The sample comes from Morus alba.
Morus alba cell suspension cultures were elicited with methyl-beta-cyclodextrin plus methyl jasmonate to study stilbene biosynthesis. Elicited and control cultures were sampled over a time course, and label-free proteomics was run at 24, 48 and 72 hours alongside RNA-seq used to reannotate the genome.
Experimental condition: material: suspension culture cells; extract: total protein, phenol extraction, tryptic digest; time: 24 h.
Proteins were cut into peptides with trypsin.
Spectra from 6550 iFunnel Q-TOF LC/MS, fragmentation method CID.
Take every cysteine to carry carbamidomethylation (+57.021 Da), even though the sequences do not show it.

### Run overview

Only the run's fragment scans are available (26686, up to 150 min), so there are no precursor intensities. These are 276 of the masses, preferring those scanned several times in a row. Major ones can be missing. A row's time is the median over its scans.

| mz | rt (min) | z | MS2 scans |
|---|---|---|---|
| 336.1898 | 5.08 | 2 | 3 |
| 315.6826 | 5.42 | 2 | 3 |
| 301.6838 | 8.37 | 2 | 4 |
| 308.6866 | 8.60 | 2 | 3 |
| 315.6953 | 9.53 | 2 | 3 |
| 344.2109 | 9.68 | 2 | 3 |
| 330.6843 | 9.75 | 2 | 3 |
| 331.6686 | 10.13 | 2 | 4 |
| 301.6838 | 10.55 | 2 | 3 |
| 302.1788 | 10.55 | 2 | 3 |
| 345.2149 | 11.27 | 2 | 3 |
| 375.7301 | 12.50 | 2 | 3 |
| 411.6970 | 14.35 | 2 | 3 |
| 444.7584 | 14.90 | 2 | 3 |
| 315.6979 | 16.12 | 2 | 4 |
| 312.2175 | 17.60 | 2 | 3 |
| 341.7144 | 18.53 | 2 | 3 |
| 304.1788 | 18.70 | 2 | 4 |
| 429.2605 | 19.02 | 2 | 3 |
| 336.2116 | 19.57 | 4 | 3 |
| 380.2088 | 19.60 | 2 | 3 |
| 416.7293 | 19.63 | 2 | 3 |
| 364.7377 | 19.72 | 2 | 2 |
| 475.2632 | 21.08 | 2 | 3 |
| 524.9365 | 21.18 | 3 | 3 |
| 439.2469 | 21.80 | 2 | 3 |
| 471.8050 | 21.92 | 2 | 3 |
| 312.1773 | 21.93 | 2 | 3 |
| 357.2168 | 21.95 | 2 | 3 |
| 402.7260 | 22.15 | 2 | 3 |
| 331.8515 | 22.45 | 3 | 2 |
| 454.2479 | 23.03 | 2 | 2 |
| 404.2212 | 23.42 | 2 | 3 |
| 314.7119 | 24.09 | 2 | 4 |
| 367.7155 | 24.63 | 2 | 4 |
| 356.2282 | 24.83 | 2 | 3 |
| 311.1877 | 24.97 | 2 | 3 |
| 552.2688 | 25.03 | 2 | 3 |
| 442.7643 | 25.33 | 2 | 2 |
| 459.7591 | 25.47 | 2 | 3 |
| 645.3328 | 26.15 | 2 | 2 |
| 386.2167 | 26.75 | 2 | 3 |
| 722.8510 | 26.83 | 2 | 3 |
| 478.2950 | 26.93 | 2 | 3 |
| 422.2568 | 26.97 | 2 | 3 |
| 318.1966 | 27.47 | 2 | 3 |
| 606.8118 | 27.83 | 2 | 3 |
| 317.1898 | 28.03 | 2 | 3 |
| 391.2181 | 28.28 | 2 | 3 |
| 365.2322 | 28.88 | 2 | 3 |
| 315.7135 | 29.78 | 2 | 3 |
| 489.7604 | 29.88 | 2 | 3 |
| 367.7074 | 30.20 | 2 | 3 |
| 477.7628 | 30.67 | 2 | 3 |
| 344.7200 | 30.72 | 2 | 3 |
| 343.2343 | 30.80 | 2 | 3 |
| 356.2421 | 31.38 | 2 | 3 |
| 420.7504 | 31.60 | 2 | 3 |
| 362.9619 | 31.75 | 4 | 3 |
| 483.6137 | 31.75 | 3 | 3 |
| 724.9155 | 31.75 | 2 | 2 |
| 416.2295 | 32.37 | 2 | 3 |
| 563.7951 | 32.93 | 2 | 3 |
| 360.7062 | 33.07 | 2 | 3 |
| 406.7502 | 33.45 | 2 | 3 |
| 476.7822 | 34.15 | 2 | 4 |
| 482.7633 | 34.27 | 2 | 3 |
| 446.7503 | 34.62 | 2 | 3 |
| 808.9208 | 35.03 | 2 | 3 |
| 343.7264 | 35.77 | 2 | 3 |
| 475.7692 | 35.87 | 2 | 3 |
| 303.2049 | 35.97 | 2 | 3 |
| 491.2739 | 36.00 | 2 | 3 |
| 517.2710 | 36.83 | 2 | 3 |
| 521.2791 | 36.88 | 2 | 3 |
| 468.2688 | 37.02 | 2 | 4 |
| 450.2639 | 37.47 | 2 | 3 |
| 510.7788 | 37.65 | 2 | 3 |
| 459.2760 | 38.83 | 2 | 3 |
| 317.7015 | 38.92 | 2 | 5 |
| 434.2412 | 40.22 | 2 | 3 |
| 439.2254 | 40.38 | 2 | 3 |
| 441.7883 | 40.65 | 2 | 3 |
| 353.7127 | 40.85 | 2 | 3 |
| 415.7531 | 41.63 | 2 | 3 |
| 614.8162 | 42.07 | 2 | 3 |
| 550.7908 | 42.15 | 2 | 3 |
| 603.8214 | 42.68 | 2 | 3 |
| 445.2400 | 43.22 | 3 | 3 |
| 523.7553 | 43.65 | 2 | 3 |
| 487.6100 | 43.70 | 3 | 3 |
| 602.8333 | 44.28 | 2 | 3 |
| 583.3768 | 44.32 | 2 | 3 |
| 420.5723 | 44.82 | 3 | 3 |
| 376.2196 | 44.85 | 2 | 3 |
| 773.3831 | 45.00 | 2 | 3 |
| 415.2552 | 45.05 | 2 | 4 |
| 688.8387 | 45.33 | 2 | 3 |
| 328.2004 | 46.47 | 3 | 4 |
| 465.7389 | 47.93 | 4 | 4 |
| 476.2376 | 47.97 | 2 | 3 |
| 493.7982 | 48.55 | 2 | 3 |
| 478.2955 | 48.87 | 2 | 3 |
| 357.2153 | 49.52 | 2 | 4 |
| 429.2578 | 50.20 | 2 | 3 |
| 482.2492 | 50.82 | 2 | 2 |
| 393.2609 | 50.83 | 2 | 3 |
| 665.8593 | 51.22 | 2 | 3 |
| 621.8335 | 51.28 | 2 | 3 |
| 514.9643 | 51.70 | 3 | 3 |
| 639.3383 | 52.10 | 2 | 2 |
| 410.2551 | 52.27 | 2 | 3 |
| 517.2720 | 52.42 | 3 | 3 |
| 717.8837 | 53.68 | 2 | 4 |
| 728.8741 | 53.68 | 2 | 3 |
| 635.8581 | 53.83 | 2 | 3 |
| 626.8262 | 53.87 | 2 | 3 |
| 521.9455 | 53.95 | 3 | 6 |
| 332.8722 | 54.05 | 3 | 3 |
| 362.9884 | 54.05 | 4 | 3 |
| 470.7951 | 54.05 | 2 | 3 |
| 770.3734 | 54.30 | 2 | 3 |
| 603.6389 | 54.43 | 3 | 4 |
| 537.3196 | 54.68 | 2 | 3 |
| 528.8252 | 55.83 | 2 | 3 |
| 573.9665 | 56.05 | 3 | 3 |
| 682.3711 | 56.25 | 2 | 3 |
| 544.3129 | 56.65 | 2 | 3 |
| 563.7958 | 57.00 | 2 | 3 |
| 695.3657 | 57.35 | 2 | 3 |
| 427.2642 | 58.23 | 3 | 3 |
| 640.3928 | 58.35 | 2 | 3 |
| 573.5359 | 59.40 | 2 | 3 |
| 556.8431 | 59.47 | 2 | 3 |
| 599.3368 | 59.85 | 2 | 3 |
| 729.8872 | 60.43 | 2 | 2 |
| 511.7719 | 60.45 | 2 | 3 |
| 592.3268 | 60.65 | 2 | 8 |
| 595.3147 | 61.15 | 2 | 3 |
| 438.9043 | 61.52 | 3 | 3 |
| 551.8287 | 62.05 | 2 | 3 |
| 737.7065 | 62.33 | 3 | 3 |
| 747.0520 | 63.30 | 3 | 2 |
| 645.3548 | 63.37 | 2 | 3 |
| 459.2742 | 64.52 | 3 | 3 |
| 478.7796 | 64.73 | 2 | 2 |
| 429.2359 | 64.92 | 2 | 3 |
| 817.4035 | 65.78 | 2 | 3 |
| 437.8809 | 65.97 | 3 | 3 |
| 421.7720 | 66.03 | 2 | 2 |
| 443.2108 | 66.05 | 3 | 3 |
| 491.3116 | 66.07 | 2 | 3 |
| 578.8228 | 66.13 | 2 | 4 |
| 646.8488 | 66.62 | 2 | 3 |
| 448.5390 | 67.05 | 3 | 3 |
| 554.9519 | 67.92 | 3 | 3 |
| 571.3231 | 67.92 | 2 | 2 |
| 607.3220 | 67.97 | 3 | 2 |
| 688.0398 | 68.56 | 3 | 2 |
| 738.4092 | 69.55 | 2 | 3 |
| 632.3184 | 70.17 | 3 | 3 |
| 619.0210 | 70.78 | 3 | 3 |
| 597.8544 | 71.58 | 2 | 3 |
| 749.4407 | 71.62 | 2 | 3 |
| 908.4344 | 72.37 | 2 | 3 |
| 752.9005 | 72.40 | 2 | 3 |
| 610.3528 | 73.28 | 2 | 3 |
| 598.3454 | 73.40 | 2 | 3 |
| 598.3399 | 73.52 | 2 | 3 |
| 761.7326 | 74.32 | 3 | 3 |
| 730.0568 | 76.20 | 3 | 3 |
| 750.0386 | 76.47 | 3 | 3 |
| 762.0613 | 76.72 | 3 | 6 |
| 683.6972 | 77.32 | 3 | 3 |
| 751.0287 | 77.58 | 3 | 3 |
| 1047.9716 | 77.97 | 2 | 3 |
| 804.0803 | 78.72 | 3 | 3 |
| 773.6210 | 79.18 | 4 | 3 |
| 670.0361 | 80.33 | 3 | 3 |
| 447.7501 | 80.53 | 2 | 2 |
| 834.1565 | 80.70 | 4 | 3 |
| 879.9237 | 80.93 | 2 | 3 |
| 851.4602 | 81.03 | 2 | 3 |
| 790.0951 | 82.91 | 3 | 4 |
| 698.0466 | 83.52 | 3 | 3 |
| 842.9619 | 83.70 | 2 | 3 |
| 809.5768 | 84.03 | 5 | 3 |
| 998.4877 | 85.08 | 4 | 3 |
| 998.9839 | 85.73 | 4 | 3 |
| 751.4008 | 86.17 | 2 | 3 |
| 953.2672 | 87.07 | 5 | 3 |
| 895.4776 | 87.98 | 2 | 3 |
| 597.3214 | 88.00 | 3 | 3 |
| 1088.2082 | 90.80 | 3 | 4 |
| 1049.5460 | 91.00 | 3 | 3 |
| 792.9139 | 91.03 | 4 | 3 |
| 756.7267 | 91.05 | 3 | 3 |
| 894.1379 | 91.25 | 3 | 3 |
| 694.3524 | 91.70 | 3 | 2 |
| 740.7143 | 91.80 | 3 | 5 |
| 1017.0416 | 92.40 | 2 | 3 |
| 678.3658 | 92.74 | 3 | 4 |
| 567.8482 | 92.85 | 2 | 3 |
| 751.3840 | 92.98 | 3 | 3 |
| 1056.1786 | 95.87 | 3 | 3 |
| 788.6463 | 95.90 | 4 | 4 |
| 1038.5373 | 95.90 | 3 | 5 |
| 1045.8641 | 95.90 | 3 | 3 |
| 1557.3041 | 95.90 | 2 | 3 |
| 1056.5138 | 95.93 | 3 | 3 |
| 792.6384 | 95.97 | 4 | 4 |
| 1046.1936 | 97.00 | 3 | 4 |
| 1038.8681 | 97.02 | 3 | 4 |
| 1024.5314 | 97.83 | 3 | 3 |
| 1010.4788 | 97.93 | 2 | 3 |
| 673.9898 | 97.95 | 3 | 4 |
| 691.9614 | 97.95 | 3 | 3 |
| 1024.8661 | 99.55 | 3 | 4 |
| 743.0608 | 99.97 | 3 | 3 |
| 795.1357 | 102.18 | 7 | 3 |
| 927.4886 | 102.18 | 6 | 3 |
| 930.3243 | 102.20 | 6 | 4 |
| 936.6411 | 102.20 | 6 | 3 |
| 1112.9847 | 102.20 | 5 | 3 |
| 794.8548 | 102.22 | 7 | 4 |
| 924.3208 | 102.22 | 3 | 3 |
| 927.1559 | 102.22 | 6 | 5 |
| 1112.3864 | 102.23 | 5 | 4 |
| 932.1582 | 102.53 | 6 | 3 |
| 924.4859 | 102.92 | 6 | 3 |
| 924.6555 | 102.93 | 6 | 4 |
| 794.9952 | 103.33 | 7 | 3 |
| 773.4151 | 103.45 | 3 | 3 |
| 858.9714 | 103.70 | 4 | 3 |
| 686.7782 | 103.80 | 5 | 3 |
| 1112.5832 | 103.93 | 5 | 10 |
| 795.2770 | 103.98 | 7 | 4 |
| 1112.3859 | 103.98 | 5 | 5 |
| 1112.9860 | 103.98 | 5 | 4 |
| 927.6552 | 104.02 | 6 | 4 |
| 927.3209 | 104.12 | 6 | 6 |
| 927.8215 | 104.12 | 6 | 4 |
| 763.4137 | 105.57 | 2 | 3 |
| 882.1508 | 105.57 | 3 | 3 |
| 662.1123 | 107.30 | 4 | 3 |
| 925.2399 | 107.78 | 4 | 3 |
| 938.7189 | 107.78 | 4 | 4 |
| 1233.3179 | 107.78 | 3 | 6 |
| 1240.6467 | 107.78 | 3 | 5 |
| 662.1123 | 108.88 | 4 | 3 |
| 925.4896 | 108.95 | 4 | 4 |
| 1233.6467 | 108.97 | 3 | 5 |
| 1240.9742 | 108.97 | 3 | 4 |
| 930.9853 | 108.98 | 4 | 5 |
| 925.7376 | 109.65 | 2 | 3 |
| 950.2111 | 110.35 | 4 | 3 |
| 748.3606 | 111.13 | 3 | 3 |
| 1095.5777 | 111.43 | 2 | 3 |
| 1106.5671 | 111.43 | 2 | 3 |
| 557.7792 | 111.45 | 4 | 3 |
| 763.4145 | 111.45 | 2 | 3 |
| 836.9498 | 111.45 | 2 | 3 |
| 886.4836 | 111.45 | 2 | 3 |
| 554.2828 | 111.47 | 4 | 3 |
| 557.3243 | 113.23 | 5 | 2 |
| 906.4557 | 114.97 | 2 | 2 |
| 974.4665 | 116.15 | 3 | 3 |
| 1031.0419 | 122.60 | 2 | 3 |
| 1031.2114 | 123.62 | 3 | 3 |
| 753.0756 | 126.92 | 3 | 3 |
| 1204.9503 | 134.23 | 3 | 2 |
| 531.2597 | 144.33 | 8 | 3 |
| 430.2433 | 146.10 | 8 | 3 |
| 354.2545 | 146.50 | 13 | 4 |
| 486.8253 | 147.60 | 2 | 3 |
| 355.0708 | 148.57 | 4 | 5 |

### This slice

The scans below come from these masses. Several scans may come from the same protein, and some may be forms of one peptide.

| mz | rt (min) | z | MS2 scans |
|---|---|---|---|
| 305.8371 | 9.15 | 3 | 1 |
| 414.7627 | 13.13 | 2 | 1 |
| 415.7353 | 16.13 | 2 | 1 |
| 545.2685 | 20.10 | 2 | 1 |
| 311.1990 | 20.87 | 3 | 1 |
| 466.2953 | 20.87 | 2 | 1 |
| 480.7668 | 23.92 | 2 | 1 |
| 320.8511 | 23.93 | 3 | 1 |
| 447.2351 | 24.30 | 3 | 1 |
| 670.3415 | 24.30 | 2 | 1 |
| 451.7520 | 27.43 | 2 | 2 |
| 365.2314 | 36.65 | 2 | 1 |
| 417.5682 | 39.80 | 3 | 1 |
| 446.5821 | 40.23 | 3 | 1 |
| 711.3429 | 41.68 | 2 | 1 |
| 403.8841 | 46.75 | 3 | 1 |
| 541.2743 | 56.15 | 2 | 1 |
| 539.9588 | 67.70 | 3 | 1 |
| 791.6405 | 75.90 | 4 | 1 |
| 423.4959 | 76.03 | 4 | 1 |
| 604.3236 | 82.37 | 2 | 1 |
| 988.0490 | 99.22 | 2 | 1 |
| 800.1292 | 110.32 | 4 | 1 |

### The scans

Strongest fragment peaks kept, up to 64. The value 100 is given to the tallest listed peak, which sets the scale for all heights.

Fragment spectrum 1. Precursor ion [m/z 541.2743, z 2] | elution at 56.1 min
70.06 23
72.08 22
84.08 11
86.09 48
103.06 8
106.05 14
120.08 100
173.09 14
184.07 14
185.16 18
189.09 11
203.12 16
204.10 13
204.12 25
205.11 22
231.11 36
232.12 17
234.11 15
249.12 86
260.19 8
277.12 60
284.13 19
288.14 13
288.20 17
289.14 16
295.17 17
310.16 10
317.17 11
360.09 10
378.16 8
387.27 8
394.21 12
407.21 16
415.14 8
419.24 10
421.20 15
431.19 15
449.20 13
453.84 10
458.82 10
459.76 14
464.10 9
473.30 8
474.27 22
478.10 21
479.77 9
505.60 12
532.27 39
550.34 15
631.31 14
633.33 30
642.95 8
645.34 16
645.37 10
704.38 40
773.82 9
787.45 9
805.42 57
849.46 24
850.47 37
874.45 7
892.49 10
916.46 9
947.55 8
What it could be:
1. FETAMDVLR (confident)
From: ATP synthase 24 kDa subunit (L484_005188, W9QC63, Morus notabilis)
Matched peaks: 288.20 (y2), 387.27 (y3), 633.33 (y5), 317.17 (y5++), 704.38 (y6), 805.42 (y7), 277.12 (b2), 378.16 (b3), 449.20 (b4), 394.21 (y7-H2O++), 916.46 (y8-H2O), 431.19 (b4-H2O), 249.12 (a2), 532.27 (precursor-H2O++), 173.09 (int TA), 72.08 (imm V), 86.09 (imm L/I), 120.08 (imm F)

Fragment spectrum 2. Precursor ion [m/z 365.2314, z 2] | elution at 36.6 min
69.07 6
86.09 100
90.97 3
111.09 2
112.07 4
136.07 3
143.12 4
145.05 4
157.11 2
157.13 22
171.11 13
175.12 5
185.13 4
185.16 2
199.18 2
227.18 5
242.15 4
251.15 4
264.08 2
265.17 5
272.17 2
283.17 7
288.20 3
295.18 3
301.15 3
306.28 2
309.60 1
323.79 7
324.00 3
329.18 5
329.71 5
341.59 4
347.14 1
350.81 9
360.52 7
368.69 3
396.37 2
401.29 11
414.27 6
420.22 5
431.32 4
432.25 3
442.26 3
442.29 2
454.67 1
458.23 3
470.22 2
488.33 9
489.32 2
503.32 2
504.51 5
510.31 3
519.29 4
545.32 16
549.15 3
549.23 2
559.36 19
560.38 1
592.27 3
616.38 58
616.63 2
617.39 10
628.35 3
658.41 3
What it could be:
1. IGASLLR (probable)
From: Peroxidase (L484_002213, W9QCN8, Morus notabilis)
Matched peaks: 288.20 (y2), 401.29 (y3), 488.33 (y4), 559.36 (y5), 616.38 (y6), 171.11 (b2), 242.15 (b3), 329.18 (b4), 442.26 (b5), 143.12 (a2), 414.27 (a5), 86.09 (imm L/I)

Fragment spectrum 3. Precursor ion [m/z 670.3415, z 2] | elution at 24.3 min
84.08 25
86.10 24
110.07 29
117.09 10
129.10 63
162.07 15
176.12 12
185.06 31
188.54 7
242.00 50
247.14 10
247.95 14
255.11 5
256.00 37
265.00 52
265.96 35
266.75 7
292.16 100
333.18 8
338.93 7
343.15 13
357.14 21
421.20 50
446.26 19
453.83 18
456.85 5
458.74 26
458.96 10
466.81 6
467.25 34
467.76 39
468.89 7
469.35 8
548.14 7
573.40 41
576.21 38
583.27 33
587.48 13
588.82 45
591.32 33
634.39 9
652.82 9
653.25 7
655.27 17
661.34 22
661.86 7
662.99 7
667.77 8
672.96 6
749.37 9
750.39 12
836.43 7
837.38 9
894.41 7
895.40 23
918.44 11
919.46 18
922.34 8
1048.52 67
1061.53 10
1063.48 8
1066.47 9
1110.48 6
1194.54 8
What it could be:
1. YKEGLTSDEGIK (probable)
From: Proteasome subunit beta (L484_017699, W9SWZ3, Morus notabilis)
Matched peaks: 446.26 (y4), 749.37 (y7), 919.46 (y9), 1048.52 (y10), 588.82 (y11++), 292.16 (b2), 421.20 (b3), 591.32 (b5), 894.41 (b8), 129.10 (y1-H2O), 661.34 (precursor-H2O++), 84.08 (imm K-NH3), 86.10 (imm L/I)

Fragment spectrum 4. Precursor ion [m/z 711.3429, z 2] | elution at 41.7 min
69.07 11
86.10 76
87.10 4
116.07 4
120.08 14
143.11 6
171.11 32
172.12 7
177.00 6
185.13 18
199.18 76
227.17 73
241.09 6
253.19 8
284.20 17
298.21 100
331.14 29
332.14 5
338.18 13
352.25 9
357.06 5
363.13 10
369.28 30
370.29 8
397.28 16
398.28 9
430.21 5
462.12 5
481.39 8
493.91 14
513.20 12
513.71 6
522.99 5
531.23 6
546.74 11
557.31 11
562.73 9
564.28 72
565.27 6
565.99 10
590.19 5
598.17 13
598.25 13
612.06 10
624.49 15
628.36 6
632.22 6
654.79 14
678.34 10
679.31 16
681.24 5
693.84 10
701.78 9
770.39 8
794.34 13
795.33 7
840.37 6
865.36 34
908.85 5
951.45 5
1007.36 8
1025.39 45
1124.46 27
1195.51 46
What it could be:
1. IIAVCADDPEYR (confident)
From: inorganic diphosphatase (L484_008915, W9RSX5, Morus notabilis)
Matched peaks: 338.18 (y2), 564.28 (y4), 679.31 (y5), 794.34 (y6), 865.36 (y7), 1025.39 (y8), 513.20 (y8++), 1124.46 (y9), 562.73 (y9++), 1195.51 (y10), 598.25 (y10++), 654.79 (y11++), 227.17 (b2), 298.21 (b3), 397.28 (b4), 557.31 (b5), 628.36 (b6), 199.18 (a2), 369.28 (a4), 171.11 (int AV), 185.13 (int IA), 284.20 (int IAV), 331.14 (int AVC), 86.10 (imm L/I)

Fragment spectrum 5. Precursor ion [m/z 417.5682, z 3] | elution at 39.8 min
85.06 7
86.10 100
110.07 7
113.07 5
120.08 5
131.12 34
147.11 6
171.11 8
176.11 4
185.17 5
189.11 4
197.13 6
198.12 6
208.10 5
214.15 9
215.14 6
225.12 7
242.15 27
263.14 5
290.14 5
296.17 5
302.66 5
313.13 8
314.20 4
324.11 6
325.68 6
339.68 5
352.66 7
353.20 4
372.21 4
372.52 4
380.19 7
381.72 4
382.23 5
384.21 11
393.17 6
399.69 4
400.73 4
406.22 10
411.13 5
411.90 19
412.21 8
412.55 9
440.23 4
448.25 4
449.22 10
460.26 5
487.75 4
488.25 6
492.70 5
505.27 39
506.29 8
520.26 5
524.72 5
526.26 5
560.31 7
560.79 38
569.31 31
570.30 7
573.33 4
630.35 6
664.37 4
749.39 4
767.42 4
What it could be:
1. LQLEHGLAVDR (confident)
From: Putative 3,4-dihydroxy-2-butanone kinase (L484_011342, W9R970, Morus notabilis)
Matched peaks: 290.14 (y2), 460.26 (y4), 573.33 (y5), 630.35 (y6), 767.42 (y7), 384.21 (y7++), 505.27 (y9++), 569.31 (y10++), 242.15 (b2), 339.68 (b6++), 440.23 (y8-NH3++), 560.31 (y10-H2O++), 560.79 (y10-NH3++), 225.12 (b2-NH3), 302.66 (b5-NH3++), 214.15 (a2), 411.90 (precursor-NH3+++), 171.11 (int GL), 380.19 (int LEH), 86.10 (imm L/I), 110.07 (imm H)

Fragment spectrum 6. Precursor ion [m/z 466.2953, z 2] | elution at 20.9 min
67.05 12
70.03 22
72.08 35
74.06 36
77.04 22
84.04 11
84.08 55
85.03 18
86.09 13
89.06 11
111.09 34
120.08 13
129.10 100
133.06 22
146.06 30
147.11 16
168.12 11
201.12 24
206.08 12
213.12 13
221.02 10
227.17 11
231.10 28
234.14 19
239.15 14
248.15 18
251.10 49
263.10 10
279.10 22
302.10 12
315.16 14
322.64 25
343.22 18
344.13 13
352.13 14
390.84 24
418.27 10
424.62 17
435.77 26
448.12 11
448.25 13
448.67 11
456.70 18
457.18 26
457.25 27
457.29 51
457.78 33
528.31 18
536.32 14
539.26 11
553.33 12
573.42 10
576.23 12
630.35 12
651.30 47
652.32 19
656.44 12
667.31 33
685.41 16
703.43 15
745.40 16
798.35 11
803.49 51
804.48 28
What it could be:
1. KTEVLLTK (probable)
From: Proteasome subunit beta (L484_017699, W9SWZ3, Morus notabilis)
Matched peaks: 147.11 (y1), 803.49 (y7), 129.10 (y1-H2O), 685.41 (y6-NH3), 343.22 (y6-NH3++), 213.12 (b2-NH3), 553.33 (b5-H2O), 457.29 (precursor-H2O++), 457.78 (precursor-NH3++), 72.08 (imm V), 84.08 (imm K-NH3), 86.09 (imm L/I)

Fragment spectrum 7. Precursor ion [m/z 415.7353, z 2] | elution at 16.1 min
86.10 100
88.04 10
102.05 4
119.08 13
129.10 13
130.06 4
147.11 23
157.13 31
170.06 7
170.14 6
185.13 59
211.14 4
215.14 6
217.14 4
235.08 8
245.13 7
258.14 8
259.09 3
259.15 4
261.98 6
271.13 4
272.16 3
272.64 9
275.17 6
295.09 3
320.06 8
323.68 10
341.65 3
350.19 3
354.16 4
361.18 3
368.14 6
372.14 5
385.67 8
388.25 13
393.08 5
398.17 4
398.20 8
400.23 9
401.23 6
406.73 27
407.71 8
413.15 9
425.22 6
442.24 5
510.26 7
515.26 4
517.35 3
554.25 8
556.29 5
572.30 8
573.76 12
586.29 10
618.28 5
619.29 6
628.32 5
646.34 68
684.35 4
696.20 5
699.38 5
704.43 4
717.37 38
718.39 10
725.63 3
What it could be:
1. LAEEIQK (confident)
From: NAD(P)H dehydrogenase (quinone) (L484_004996, W9S6S3, Morus notabilis)
Matched peaks: 147.11 (y1), 275.17 (y2), 388.25 (y3), 259.15 (y4++), 646.34 (y5), 323.68 (y5++), 717.37 (y6), 185.13 (b2), 556.29 (b5), 684.35 (b6), 129.10 (y1-H2O), 258.14 (y2-NH3), 628.32 (y5-H2O), 699.38 (y6-H2O), 350.19 (y6-H2O++), 157.13 (a2), 406.73 (precursor-H2O++), 259.09 (int EE), 86.10 (imm L/I), 102.05 (imm E)

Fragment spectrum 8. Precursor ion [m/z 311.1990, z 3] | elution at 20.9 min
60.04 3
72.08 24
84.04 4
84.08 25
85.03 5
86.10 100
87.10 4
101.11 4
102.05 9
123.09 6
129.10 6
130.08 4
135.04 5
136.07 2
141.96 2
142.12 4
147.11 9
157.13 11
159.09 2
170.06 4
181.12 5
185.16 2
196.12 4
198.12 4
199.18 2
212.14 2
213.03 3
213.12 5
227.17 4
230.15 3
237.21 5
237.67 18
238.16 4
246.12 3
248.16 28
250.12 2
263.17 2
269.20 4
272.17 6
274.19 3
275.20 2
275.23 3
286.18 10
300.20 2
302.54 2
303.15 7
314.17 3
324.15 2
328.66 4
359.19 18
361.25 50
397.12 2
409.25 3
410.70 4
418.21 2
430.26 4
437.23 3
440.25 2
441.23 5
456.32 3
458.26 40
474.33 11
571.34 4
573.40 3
What it could be:
1. KTEVLLTK (confident)
From: Proteasome subunit beta (L484_017699, W9SWZ3, Morus notabilis)
Matched peaks: 147.11 (y1), 248.16 (y2), 361.25 (y3), 181.12 (y3++), 474.33 (y4), 237.67 (y4++), 573.40 (y5), 230.15 (b2), 359.19 (b3), 458.26 (b4), 571.34 (b5), 286.18 (b5++), 130.08 (y1-NH3), 456.32 (y4-H2O), 212.14 (b2-H2O), 440.25 (b4-H2O), 441.23 (b4-NH3), 101.11 (a1), 430.26 (a4), 72.08 (imm V), 84.08 (imm K-NH3), 86.10 (imm L/I)

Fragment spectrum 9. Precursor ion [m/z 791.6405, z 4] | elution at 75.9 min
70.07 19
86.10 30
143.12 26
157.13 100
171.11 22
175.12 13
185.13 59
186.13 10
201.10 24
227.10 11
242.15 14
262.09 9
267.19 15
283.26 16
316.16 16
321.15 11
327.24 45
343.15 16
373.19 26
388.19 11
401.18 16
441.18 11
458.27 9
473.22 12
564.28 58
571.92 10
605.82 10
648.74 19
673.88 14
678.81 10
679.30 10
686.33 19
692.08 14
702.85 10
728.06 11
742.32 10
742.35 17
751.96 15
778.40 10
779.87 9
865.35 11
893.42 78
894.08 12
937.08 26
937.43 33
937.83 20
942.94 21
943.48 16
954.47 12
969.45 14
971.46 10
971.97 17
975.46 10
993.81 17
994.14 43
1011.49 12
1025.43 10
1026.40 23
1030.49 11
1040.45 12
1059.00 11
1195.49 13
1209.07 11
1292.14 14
Compared with scan 4, the neutral mass is about 1741.86 Da heavier. Shared peaks include scan 4's y4, y5, y7 and y10.
What it could be:
1. AIGLMPMIDQGEKDDKIIAVCADDPEYR (probable)
From: inorganic diphosphatase (L484_008915, W9RSX5, Morus notabilis)
Matched peaks: 175.12 (y1), 564.28 (y4), 679.30 (y5), 865.35 (y7), 1195.49 (y10), 954.47 (y16++), 893.42 (y23+++), 937.08 (y24+++), 993.81 (y26+++), 185.13 (b2), 242.15 (b3), 321.15 (y2-NH3), 157.13 (a2), 70.07 (imm P), 86.10 (imm L/I), 994.14 (y26+++ M+1)

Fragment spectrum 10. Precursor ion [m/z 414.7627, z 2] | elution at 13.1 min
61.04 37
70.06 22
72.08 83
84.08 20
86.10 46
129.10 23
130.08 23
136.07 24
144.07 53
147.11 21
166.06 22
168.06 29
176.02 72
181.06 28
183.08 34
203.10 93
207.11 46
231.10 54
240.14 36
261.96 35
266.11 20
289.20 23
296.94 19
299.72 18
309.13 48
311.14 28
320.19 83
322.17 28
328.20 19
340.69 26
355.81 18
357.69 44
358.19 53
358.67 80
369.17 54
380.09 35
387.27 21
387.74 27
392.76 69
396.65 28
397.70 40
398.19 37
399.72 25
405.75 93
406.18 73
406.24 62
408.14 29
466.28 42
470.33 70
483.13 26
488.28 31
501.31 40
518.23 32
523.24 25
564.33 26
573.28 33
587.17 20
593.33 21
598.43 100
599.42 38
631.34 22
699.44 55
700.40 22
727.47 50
What it could be:
1. TEKPLLK (probable)
From: 60S ribosomal protein L8 (L484_026700, W9T0U7, Morus notabilis)
Matched peaks: 470.33 (y4), 598.43 (y5), 299.72 (y5++), 727.47 (y6), 231.10 (b2), 203.10 (a2), 405.75 (precursor-H2O++), 70.06 (imm P), 86.10 (imm L/I)

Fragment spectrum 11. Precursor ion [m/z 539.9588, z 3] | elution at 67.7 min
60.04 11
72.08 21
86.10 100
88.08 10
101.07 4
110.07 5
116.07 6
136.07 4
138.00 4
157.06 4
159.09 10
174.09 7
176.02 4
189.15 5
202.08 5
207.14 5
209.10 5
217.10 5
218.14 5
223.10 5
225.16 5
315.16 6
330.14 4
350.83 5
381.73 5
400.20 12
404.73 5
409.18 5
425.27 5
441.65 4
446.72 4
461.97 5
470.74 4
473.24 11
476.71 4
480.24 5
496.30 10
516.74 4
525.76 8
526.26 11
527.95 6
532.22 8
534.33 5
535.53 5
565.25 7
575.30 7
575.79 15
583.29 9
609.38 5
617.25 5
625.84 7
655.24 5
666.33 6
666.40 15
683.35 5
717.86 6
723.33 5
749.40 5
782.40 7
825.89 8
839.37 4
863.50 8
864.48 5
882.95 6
What it could be:
1. [-17.0265]-QQDHYALLGLAHLR (probable)
From: DnaJ homolog subfamily C member 2 (L484_007449, W9RMT1, Morus notabilis)
Matched peaks: 425.27 (y3), 496.30 (y4), 609.38 (y5), 666.40 (y6), 655.24 (b5), 839.37 (b7), 381.73 (y7-NH3++), 86.10 (imm L/I), 101.07 (imm Q), 110.07 (imm H), 136.07 (imm Y)

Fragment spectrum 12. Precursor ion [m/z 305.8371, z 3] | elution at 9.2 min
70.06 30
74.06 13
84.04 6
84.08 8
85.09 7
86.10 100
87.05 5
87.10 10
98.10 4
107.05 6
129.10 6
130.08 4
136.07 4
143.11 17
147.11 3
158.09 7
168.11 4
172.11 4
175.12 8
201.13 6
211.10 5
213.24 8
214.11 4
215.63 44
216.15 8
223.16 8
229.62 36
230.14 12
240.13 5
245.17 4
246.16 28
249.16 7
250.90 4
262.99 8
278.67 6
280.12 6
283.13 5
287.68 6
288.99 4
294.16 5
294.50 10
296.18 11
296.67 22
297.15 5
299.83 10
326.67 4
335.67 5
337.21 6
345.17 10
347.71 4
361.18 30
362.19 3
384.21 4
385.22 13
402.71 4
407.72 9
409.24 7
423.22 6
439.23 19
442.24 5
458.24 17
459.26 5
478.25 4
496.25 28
What it could be:
1. TKDIPDAR (confident)
From: ATP synthase 24 kDa subunit (L484_005188, W9QC63, Morus notabilis)
Matched peaks: 175.12 (y1), 246.16 (y2), 361.18 (y3), 458.24 (y4), 229.62 (y4++), 407.72 (y7++), 230.14 (b2), 345.17 (b3), 335.67 (b6++), 158.09 (y1-NH3), 326.67 (b6-H2O++), 362.19 (b7-H2O++), 74.06 (a1), 299.83 (precursor-H2O+++), 70.06 (imm P), 86.10 (imm L/I)

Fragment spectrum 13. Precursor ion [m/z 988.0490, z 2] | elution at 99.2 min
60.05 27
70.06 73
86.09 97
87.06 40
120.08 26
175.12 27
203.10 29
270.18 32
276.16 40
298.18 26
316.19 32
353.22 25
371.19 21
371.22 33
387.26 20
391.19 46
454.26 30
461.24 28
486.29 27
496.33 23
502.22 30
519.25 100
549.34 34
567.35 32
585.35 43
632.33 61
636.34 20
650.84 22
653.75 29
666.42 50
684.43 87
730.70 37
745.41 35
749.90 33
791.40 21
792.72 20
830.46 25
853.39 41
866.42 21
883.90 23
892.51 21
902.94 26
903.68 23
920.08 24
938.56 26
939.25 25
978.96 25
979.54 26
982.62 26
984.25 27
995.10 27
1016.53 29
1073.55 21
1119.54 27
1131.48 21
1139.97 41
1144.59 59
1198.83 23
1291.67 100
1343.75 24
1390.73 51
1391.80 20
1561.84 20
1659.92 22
What it could be:
1. TTIVGLVFQDGVILGADTR (confident)
From: Proteasome subunit beta (L484_017699, W9SWZ3, Morus notabilis)
Matched peaks: 175.12 (y1), 276.16 (y2), 391.19 (y3), 519.25 (y5), 632.33 (y6), 745.41 (y7), 1016.53 (y10), 1144.59 (y11), 1291.67 (y12), 1390.73 (y13), 1659.92 (y16), 830.46 (y16++), 203.10 (b2), 316.19 (b3), 585.35 (b6), 684.43 (b7), 1343.75 (b13), 502.22 (y5-NH3), 298.18 (b3-H2O), 454.26 (b5-H2O), 567.35 (b6-H2O), 666.42 (b7-H2O), 979.54 (precursor-NH3++), 270.18 (int IVG), 371.22 (int TIVG), 86.09 (imm L/I), 120.08 (imm F)

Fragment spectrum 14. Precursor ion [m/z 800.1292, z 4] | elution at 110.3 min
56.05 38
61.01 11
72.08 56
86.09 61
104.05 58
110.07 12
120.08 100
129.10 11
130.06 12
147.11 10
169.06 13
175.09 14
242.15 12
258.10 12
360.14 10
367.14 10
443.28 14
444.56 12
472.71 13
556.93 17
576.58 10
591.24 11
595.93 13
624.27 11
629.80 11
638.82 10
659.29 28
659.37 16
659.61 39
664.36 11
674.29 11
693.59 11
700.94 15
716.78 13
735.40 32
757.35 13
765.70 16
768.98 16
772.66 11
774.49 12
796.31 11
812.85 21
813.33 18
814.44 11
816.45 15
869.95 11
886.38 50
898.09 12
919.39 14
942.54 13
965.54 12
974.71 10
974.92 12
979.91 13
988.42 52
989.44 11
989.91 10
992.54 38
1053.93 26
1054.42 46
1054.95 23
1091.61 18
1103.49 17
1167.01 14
What it could be:
1. LKHGGDDDRGNSGGGGGSFFGMVGSLAQEFLK (probable)
From: Peptidase C14 caspase domain-containing protein (L484_019225, W9QR00, Morus notabilis)
Matched peaks: 147.11 (y1), 664.36 (y5), 735.40 (y6), 992.54 (y9), 1091.61 (y10), 812.85 (b18++), 886.38 (b19++), 988.42 (b21++), 659.29 (b21+++), 1053.93 (b22++), 1103.49 (b23++), 129.10 (y1-H2O), 979.91 (b21-NH3++), 1167.01 (b25-NH3++), 367.14 (int HGGD), 72.08 (imm V), 86.09 (imm L/I), 104.05 (imm M), 110.07 (imm H), 120.08 (imm F), 1054.42 (b22++ M+1)

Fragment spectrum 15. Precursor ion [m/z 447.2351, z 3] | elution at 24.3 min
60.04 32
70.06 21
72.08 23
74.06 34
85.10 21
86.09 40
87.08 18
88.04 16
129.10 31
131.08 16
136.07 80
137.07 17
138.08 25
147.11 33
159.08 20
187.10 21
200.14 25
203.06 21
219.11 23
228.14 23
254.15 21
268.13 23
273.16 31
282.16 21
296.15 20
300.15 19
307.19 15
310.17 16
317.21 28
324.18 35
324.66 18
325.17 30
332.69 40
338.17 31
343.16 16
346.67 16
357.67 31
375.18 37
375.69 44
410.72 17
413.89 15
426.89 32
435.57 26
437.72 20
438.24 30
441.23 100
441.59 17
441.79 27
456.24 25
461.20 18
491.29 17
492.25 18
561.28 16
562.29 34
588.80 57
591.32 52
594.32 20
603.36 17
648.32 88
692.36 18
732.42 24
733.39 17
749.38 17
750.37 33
The same neutral mass as scan 3, at another charge and at about the same time. Shared peaks include that scan's b5, y7 and y11++.
What it could be:
1. YKEGLTSDEGIK (likely)
From: Proteasome subunit beta (L484_017699, W9SWZ3, Morus notabilis), if the peptide is right
Matched peaks: 147.11 (y1), 74.06 (y1++), 317.21 (y3), 561.28 (y5), 648.32 (y6), 324.66 (y6++), 749.38 (y7), 375.18 (y7++), 588.80 (y11++), 591.32 (b5), 296.15 (b5++), 692.36 (b6), 346.67 (b6++), 461.20 (b4-NH3), 338.17 (b6-NH3++), 441.23 (precursor-H2O+++), 86.09 (imm L/I), 88.04 (imm D), 136.07 (imm Y)

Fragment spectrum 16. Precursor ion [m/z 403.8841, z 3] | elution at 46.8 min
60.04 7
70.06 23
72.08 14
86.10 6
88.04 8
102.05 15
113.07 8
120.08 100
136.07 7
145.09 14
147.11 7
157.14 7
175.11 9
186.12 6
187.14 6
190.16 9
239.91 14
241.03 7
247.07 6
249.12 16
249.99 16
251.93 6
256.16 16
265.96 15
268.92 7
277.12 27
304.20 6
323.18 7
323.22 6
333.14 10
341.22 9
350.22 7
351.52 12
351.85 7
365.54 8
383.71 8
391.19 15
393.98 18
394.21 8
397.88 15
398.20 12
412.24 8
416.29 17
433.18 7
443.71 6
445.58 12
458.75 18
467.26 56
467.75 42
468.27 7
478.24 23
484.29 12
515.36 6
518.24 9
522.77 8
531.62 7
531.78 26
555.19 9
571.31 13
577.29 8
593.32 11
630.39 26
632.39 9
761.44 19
Compared with scan 1, the neutral mass is about 128.10 Da heavier. Shared peaks include that scan's b2. Moved by the same mass: scan 1's y2 to 416.29 (y3 here), y3 to 515.36 (y4 here), y5 to 761.44 (y6 here).
What it could be:
1. FETAMDVLRK (confident)
From: ATP synthase 24 kDa subunit (L484_005188, W9QC63, Morus notabilis)
Matched peaks: 416.29 (y3), 515.36 (y4), 630.39 (y5), 761.44 (y6), 467.26 (y8++), 531.78 (y9++), 277.12 (b2), 458.75 (y8-NH3++), 522.77 (y9-H2O++), 249.12 (a2), 397.88 (precursor-H2O+++), 247.07 (int MD), 433.18 (int ETAM), 484.29 (int DVLR), 72.08 (imm V), 86.10 (imm L/I), 88.04 (imm D), 120.08 (imm F)

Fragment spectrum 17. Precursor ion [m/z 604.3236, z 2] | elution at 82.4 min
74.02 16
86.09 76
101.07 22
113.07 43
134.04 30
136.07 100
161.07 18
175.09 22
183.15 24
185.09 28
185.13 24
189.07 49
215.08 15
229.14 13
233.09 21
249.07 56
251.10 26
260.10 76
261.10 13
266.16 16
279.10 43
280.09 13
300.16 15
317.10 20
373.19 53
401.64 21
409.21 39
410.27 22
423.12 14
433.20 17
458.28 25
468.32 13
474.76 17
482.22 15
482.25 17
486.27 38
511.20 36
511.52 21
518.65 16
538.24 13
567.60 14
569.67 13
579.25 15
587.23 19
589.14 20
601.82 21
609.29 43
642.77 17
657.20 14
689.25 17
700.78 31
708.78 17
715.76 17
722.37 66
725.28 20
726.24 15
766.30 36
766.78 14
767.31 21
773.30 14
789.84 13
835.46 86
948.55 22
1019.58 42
What it could be:
1. GMALLLAEFDK (confident)
From: ATP synthase 24 kDa subunit (L484_005188, W9QC63, Morus notabilis)
Matched peaks: 409.21 (y3), 538.24 (y4), 609.29 (y5), 722.37 (y6), 835.46 (y7), 948.55 (y8), 1019.58 (y9), 189.07 (b2), 260.10 (b3), 373.19 (b4), 486.27 (b5), 161.07 (a2), 458.28 (a5), 86.09 (imm L/I)

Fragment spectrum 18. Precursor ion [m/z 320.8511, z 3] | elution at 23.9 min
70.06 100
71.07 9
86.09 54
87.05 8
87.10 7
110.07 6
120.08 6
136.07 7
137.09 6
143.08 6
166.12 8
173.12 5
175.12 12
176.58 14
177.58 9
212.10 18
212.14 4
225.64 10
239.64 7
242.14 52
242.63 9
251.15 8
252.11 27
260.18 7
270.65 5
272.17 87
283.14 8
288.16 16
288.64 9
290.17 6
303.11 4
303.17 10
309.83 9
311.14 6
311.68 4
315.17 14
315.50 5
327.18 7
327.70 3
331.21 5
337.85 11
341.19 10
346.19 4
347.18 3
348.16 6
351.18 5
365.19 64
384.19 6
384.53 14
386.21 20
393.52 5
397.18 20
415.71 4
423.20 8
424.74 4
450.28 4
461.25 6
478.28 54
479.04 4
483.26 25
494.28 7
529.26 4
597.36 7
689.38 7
What it could be:
1. NHLLPNPR (confident)
From: Proteasome subunit beta (L484_017699, W9SWZ3, Morus notabilis)
Matched peaks: 175.12 (y1), 272.17 (y2), 386.21 (y3), 483.26 (y4), 242.14 (y4++), 252.11 (b2), 365.19 (b3), 478.28 (b4), 239.64 (b4++), 288.16 (b5++), 689.38 (b6), 290.17 (y5-NH3++), 347.18 (b3-H2O), 461.25 (b4-NH3), 87.05 (a1), 450.28 (a4), 315.17 (precursor-NH3+++), 212.10 (int PN), 251.15 (int HL), 70.06 (imm P), 86.09 (imm L/I), 110.07 (imm H), 87.10 (imm L/I M+1)

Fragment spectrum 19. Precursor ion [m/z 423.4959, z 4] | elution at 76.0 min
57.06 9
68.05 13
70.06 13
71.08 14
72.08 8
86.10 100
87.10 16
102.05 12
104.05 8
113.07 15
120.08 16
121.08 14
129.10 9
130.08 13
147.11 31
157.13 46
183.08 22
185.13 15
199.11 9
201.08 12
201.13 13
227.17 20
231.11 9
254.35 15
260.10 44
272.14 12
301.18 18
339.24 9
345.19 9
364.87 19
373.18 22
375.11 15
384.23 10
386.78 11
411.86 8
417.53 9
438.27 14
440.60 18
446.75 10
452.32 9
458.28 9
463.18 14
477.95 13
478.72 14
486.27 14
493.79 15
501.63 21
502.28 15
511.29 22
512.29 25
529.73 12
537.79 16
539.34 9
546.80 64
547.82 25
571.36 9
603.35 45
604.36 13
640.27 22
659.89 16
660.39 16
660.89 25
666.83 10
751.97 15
Relative to scan 17, the neutral mass is about 483.32 Da heavier. Recurring here: that scan's b3, b4 and b5.
What it could be:
1. GMALLLAEFDKINKK (confident)
From: ATP synthase 24 kDa subunit (L484_005188, W9QC63, Morus notabilis)
Matched peaks: 147.11 (y1), 446.75 (y7++), 511.29 (y8++), 546.80 (y9++), 364.87 (y9+++), 603.35 (y10++), 659.89 (y11++), 477.95 (y12+++), 501.63 (y13+++), 260.10 (b3), 373.18 (b4), 486.27 (b5), 129.10 (y1-H2O), 130.08 (y1-NH3), 502.28 (y8-H2O++), 537.79 (y9-H2O++), 463.18 (int AEFD), 86.10 (imm L/I), 104.05 (imm M), 120.08 (imm F), 87.10 (imm L/I M+1), 660.39 (y11++ M+1), 660.89 (y11++ M+2)

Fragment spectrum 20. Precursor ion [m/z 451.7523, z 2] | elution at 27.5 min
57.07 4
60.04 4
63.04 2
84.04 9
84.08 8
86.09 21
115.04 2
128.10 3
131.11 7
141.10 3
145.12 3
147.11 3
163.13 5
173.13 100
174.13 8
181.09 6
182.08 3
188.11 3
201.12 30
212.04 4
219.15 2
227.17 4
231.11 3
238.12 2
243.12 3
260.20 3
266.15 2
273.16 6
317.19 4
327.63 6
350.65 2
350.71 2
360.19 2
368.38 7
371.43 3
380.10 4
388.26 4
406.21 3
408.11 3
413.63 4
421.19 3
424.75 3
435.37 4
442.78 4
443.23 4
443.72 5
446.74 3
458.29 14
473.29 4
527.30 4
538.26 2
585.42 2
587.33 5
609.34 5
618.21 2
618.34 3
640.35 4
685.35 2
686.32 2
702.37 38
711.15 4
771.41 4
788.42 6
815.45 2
What it could be:
1. SIDEPTLK (probable)
From: glycerophosphodiester phosphodiesterase (L484_014011, W9S0F2, Morus notabilis)
Matched peaks: 147.11 (y1), 260.20 (y2), 458.29 (y4), 587.33 (y5), 702.37 (y6), 815.45 (y7), 201.12 (b2), 685.35 (y6-NH3), 173.13 (a2), 443.23 (precursor-NH3++), 84.04 (imm E-H2O), 84.08 (imm K-NH3), 86.09 (imm L/I)

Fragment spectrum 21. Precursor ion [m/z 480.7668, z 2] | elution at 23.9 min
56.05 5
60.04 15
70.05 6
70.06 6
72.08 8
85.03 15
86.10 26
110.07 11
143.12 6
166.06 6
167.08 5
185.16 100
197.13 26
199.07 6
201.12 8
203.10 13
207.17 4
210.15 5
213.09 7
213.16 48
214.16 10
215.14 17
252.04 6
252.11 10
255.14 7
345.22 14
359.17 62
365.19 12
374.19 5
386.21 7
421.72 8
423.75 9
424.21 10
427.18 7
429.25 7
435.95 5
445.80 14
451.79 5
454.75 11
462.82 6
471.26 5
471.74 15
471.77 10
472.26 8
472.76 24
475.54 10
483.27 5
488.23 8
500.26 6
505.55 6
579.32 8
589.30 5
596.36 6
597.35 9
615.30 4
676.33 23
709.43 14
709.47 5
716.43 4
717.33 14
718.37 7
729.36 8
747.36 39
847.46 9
The same neutral mass as scan 18, in a different charge state and at about the same time. The peaks in common include scan 18's b2, b3, y3 and y4.
What it could be:
1. NHLLPNPR (likely)
2. VIASEDIGR picked at isotope +1 (unlikely)
More than one sequence is compatible with the scan.
From: Proteasome subunit beta (L484_017699, W9SWZ3, Morus notabilis), if the peptide is right
Matched peaks, assuming the first: 386.21 (y3), 483.27 (y4), 709.43 (y6), 423.75 (y7++), 252.11 (b2), 365.19 (b3), 255.14 (y2-NH3), 579.32 (y5-NH3), 472.26 (precursor-NH3++), 70.06 (imm P), 86.10 (imm L/I), 110.07 (imm H)

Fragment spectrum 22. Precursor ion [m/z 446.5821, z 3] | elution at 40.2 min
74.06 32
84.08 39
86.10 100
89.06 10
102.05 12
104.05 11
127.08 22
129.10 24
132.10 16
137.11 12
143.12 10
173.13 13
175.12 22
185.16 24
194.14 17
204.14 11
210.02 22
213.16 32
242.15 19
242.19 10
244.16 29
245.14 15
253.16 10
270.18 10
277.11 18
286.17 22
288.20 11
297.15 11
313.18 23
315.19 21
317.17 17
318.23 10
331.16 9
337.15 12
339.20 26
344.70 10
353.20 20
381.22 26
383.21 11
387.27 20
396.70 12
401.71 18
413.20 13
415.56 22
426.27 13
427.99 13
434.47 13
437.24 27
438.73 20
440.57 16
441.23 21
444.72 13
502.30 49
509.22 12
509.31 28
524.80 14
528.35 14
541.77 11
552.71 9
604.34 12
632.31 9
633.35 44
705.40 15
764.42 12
Against scan 1, this peptide measures about 256.19 Da heavier. The peaks in common include that scan's y2, y3 and y5++. Moved by the same mass: that scan's b4 to 705.40 (b6 here).
What it could be:
1. KKFETAMDVLR (confident)
From: ATP synthase 24 kDa subunit (L484_005188, W9QC63, Morus notabilis)
Matched peaks: 288.20 (y2), 387.27 (y3), 502.30 (y4), 317.17 (y5++), 705.40 (b6), 353.20 (b6++), 74.06 (imm T), 84.08 (imm K-NH3), 86.10 (imm L/I), 104.05 (imm M)

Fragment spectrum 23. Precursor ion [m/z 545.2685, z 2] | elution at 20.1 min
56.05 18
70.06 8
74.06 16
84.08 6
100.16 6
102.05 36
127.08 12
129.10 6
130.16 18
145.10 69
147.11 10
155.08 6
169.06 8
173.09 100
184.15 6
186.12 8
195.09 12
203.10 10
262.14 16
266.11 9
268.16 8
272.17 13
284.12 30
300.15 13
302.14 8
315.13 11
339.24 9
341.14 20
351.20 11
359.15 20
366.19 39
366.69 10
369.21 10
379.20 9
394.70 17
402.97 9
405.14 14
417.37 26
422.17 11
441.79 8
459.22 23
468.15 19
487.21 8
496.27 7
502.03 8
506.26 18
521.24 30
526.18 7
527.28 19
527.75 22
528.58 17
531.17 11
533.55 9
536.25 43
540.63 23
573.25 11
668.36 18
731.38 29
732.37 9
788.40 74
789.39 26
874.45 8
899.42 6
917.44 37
What it could be:
1. ATEGPIVCDK (confident)
From: Proteasome subunit beta (L484_017699, W9SWZ3, Morus notabilis)
Matched peaks: 262.14 (y2), 422.17 (y3), 521.24 (y4), 731.38 (y6), 366.19 (y6++), 788.40 (y7), 394.70 (y7++), 917.44 (y8), 459.22 (y8++), 173.09 (b2), 302.14 (b3), 359.15 (b4), 668.36 (b7), 129.10 (y1-H2O), 405.14 (y3-NH3), 899.42 (y8-H2O), 284.12 (b3-H2O), 341.14 (b4-H2O), 145.10 (a2), 536.25 (precursor-H2O++), 268.16 (int GPI), 70.06 (imm P), 102.05 (imm E)

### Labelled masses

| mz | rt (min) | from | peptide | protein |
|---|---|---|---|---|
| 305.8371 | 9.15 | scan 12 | TKDIPDAR | ATP synthase 24 kDa subunit (W9QC63) |
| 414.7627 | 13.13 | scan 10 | TEKPLLK | 60S ribosomal protein L8 (W9T0U7) |
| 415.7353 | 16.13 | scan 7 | LAEEIQK | NAD(P)H dehydrogenase (quinone) (W9S6S3) |
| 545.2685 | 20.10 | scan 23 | ATEGPIVCDK | Proteasome subunit beta (W9SWZ3) |
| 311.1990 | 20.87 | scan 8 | KTEVLLTK | Proteasome subunit beta (W9SWZ3) |
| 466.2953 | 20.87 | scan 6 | KTEVLLTK | Proteasome subunit beta (W9SWZ3) |
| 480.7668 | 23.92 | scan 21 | NHLLPNPR (uncertain) | Proteasome subunit beta (W9SWZ3), if the peptide is right |
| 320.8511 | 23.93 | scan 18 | NHLLPNPR | Proteasome subunit beta (W9SWZ3) |
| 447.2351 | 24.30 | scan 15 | YKEGLTSDEGIK (uncertain) | Proteasome subunit beta (W9SWZ3), if the peptide is right |
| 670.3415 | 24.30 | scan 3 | YKEGLTSDEGIK | Proteasome subunit beta (W9SWZ3) |
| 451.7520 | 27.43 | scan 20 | SIDEPTLK | glycerophosphodiester phosphodiesterase (W9S0F2) |
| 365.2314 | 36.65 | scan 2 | IGASLLR | Peroxidase (W9QCN8) |
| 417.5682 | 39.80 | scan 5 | LQLEHGLAVDR | Putative 3,4-dihydroxy-2-butanone kinase (W9R970) |
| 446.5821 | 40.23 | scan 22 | KKFETAMDVLR | ATP synthase 24 kDa subunit (W9QC63) |
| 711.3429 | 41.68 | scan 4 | IIAVCADDPEYR | inorganic diphosphatase (W9RSX5) |
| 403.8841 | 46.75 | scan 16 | FETAMDVLRK | ATP synthase 24 kDa subunit (W9QC63) |
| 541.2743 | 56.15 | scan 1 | FETAMDVLR | ATP synthase 24 kDa subunit (W9QC63) |
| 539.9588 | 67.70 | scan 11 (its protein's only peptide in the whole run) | [-17.0265]-QQDHYALLGLAHLR | DnaJ homolog subfamily C member 2 (W9RMT1) (rests on one peptide) |
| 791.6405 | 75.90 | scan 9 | AIGLMPMIDQGEKDDKIIAVCADDPEYR | inorganic diphosphatase (W9RSX5) |
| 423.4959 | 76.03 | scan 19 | GMALLLAEFDKINKK | ATP synthase 24 kDa subunit (W9QC63) |
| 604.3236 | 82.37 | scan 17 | GMALLLAEFDK | ATP synthase 24 kDa subunit (W9QC63) |
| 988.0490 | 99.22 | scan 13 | TTIVGLVFQDGVILGADTR | Proteasome subunit beta (W9SWZ3) |
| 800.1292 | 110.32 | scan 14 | LKHGGDDDRGNSGGGGGSFFGMVGSLAQEFLK | Peptidase C14 caspase domain-containing protein (W9QR00) |

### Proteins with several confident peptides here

- Scans 1, 12, 16, 17, 19 and 22: 6 peptides of ATP synthase 24 kDa subunit (L484_005188, W9QC63, Morus notabilis). These scans cover residues 159-170, 214-221 and 268-282 of its 343 residues.
- Scans 3, 6, 8, 13, 18 and 23: 5 peptides of Proteasome subunit beta (L484_017699, W9SWZ3, Morus notabilis). These scans cover residues 40-68, 181-192, 227-234 and 247-254 of its 273 residues. Scans 15 and 21 may belong here too.
- Scans 4 and 9: 2 peptides of inorganic diphosphatase (L484_008915, W9RSX5, Morus notabilis). These scans cover residues 182-209 of its 272 residues.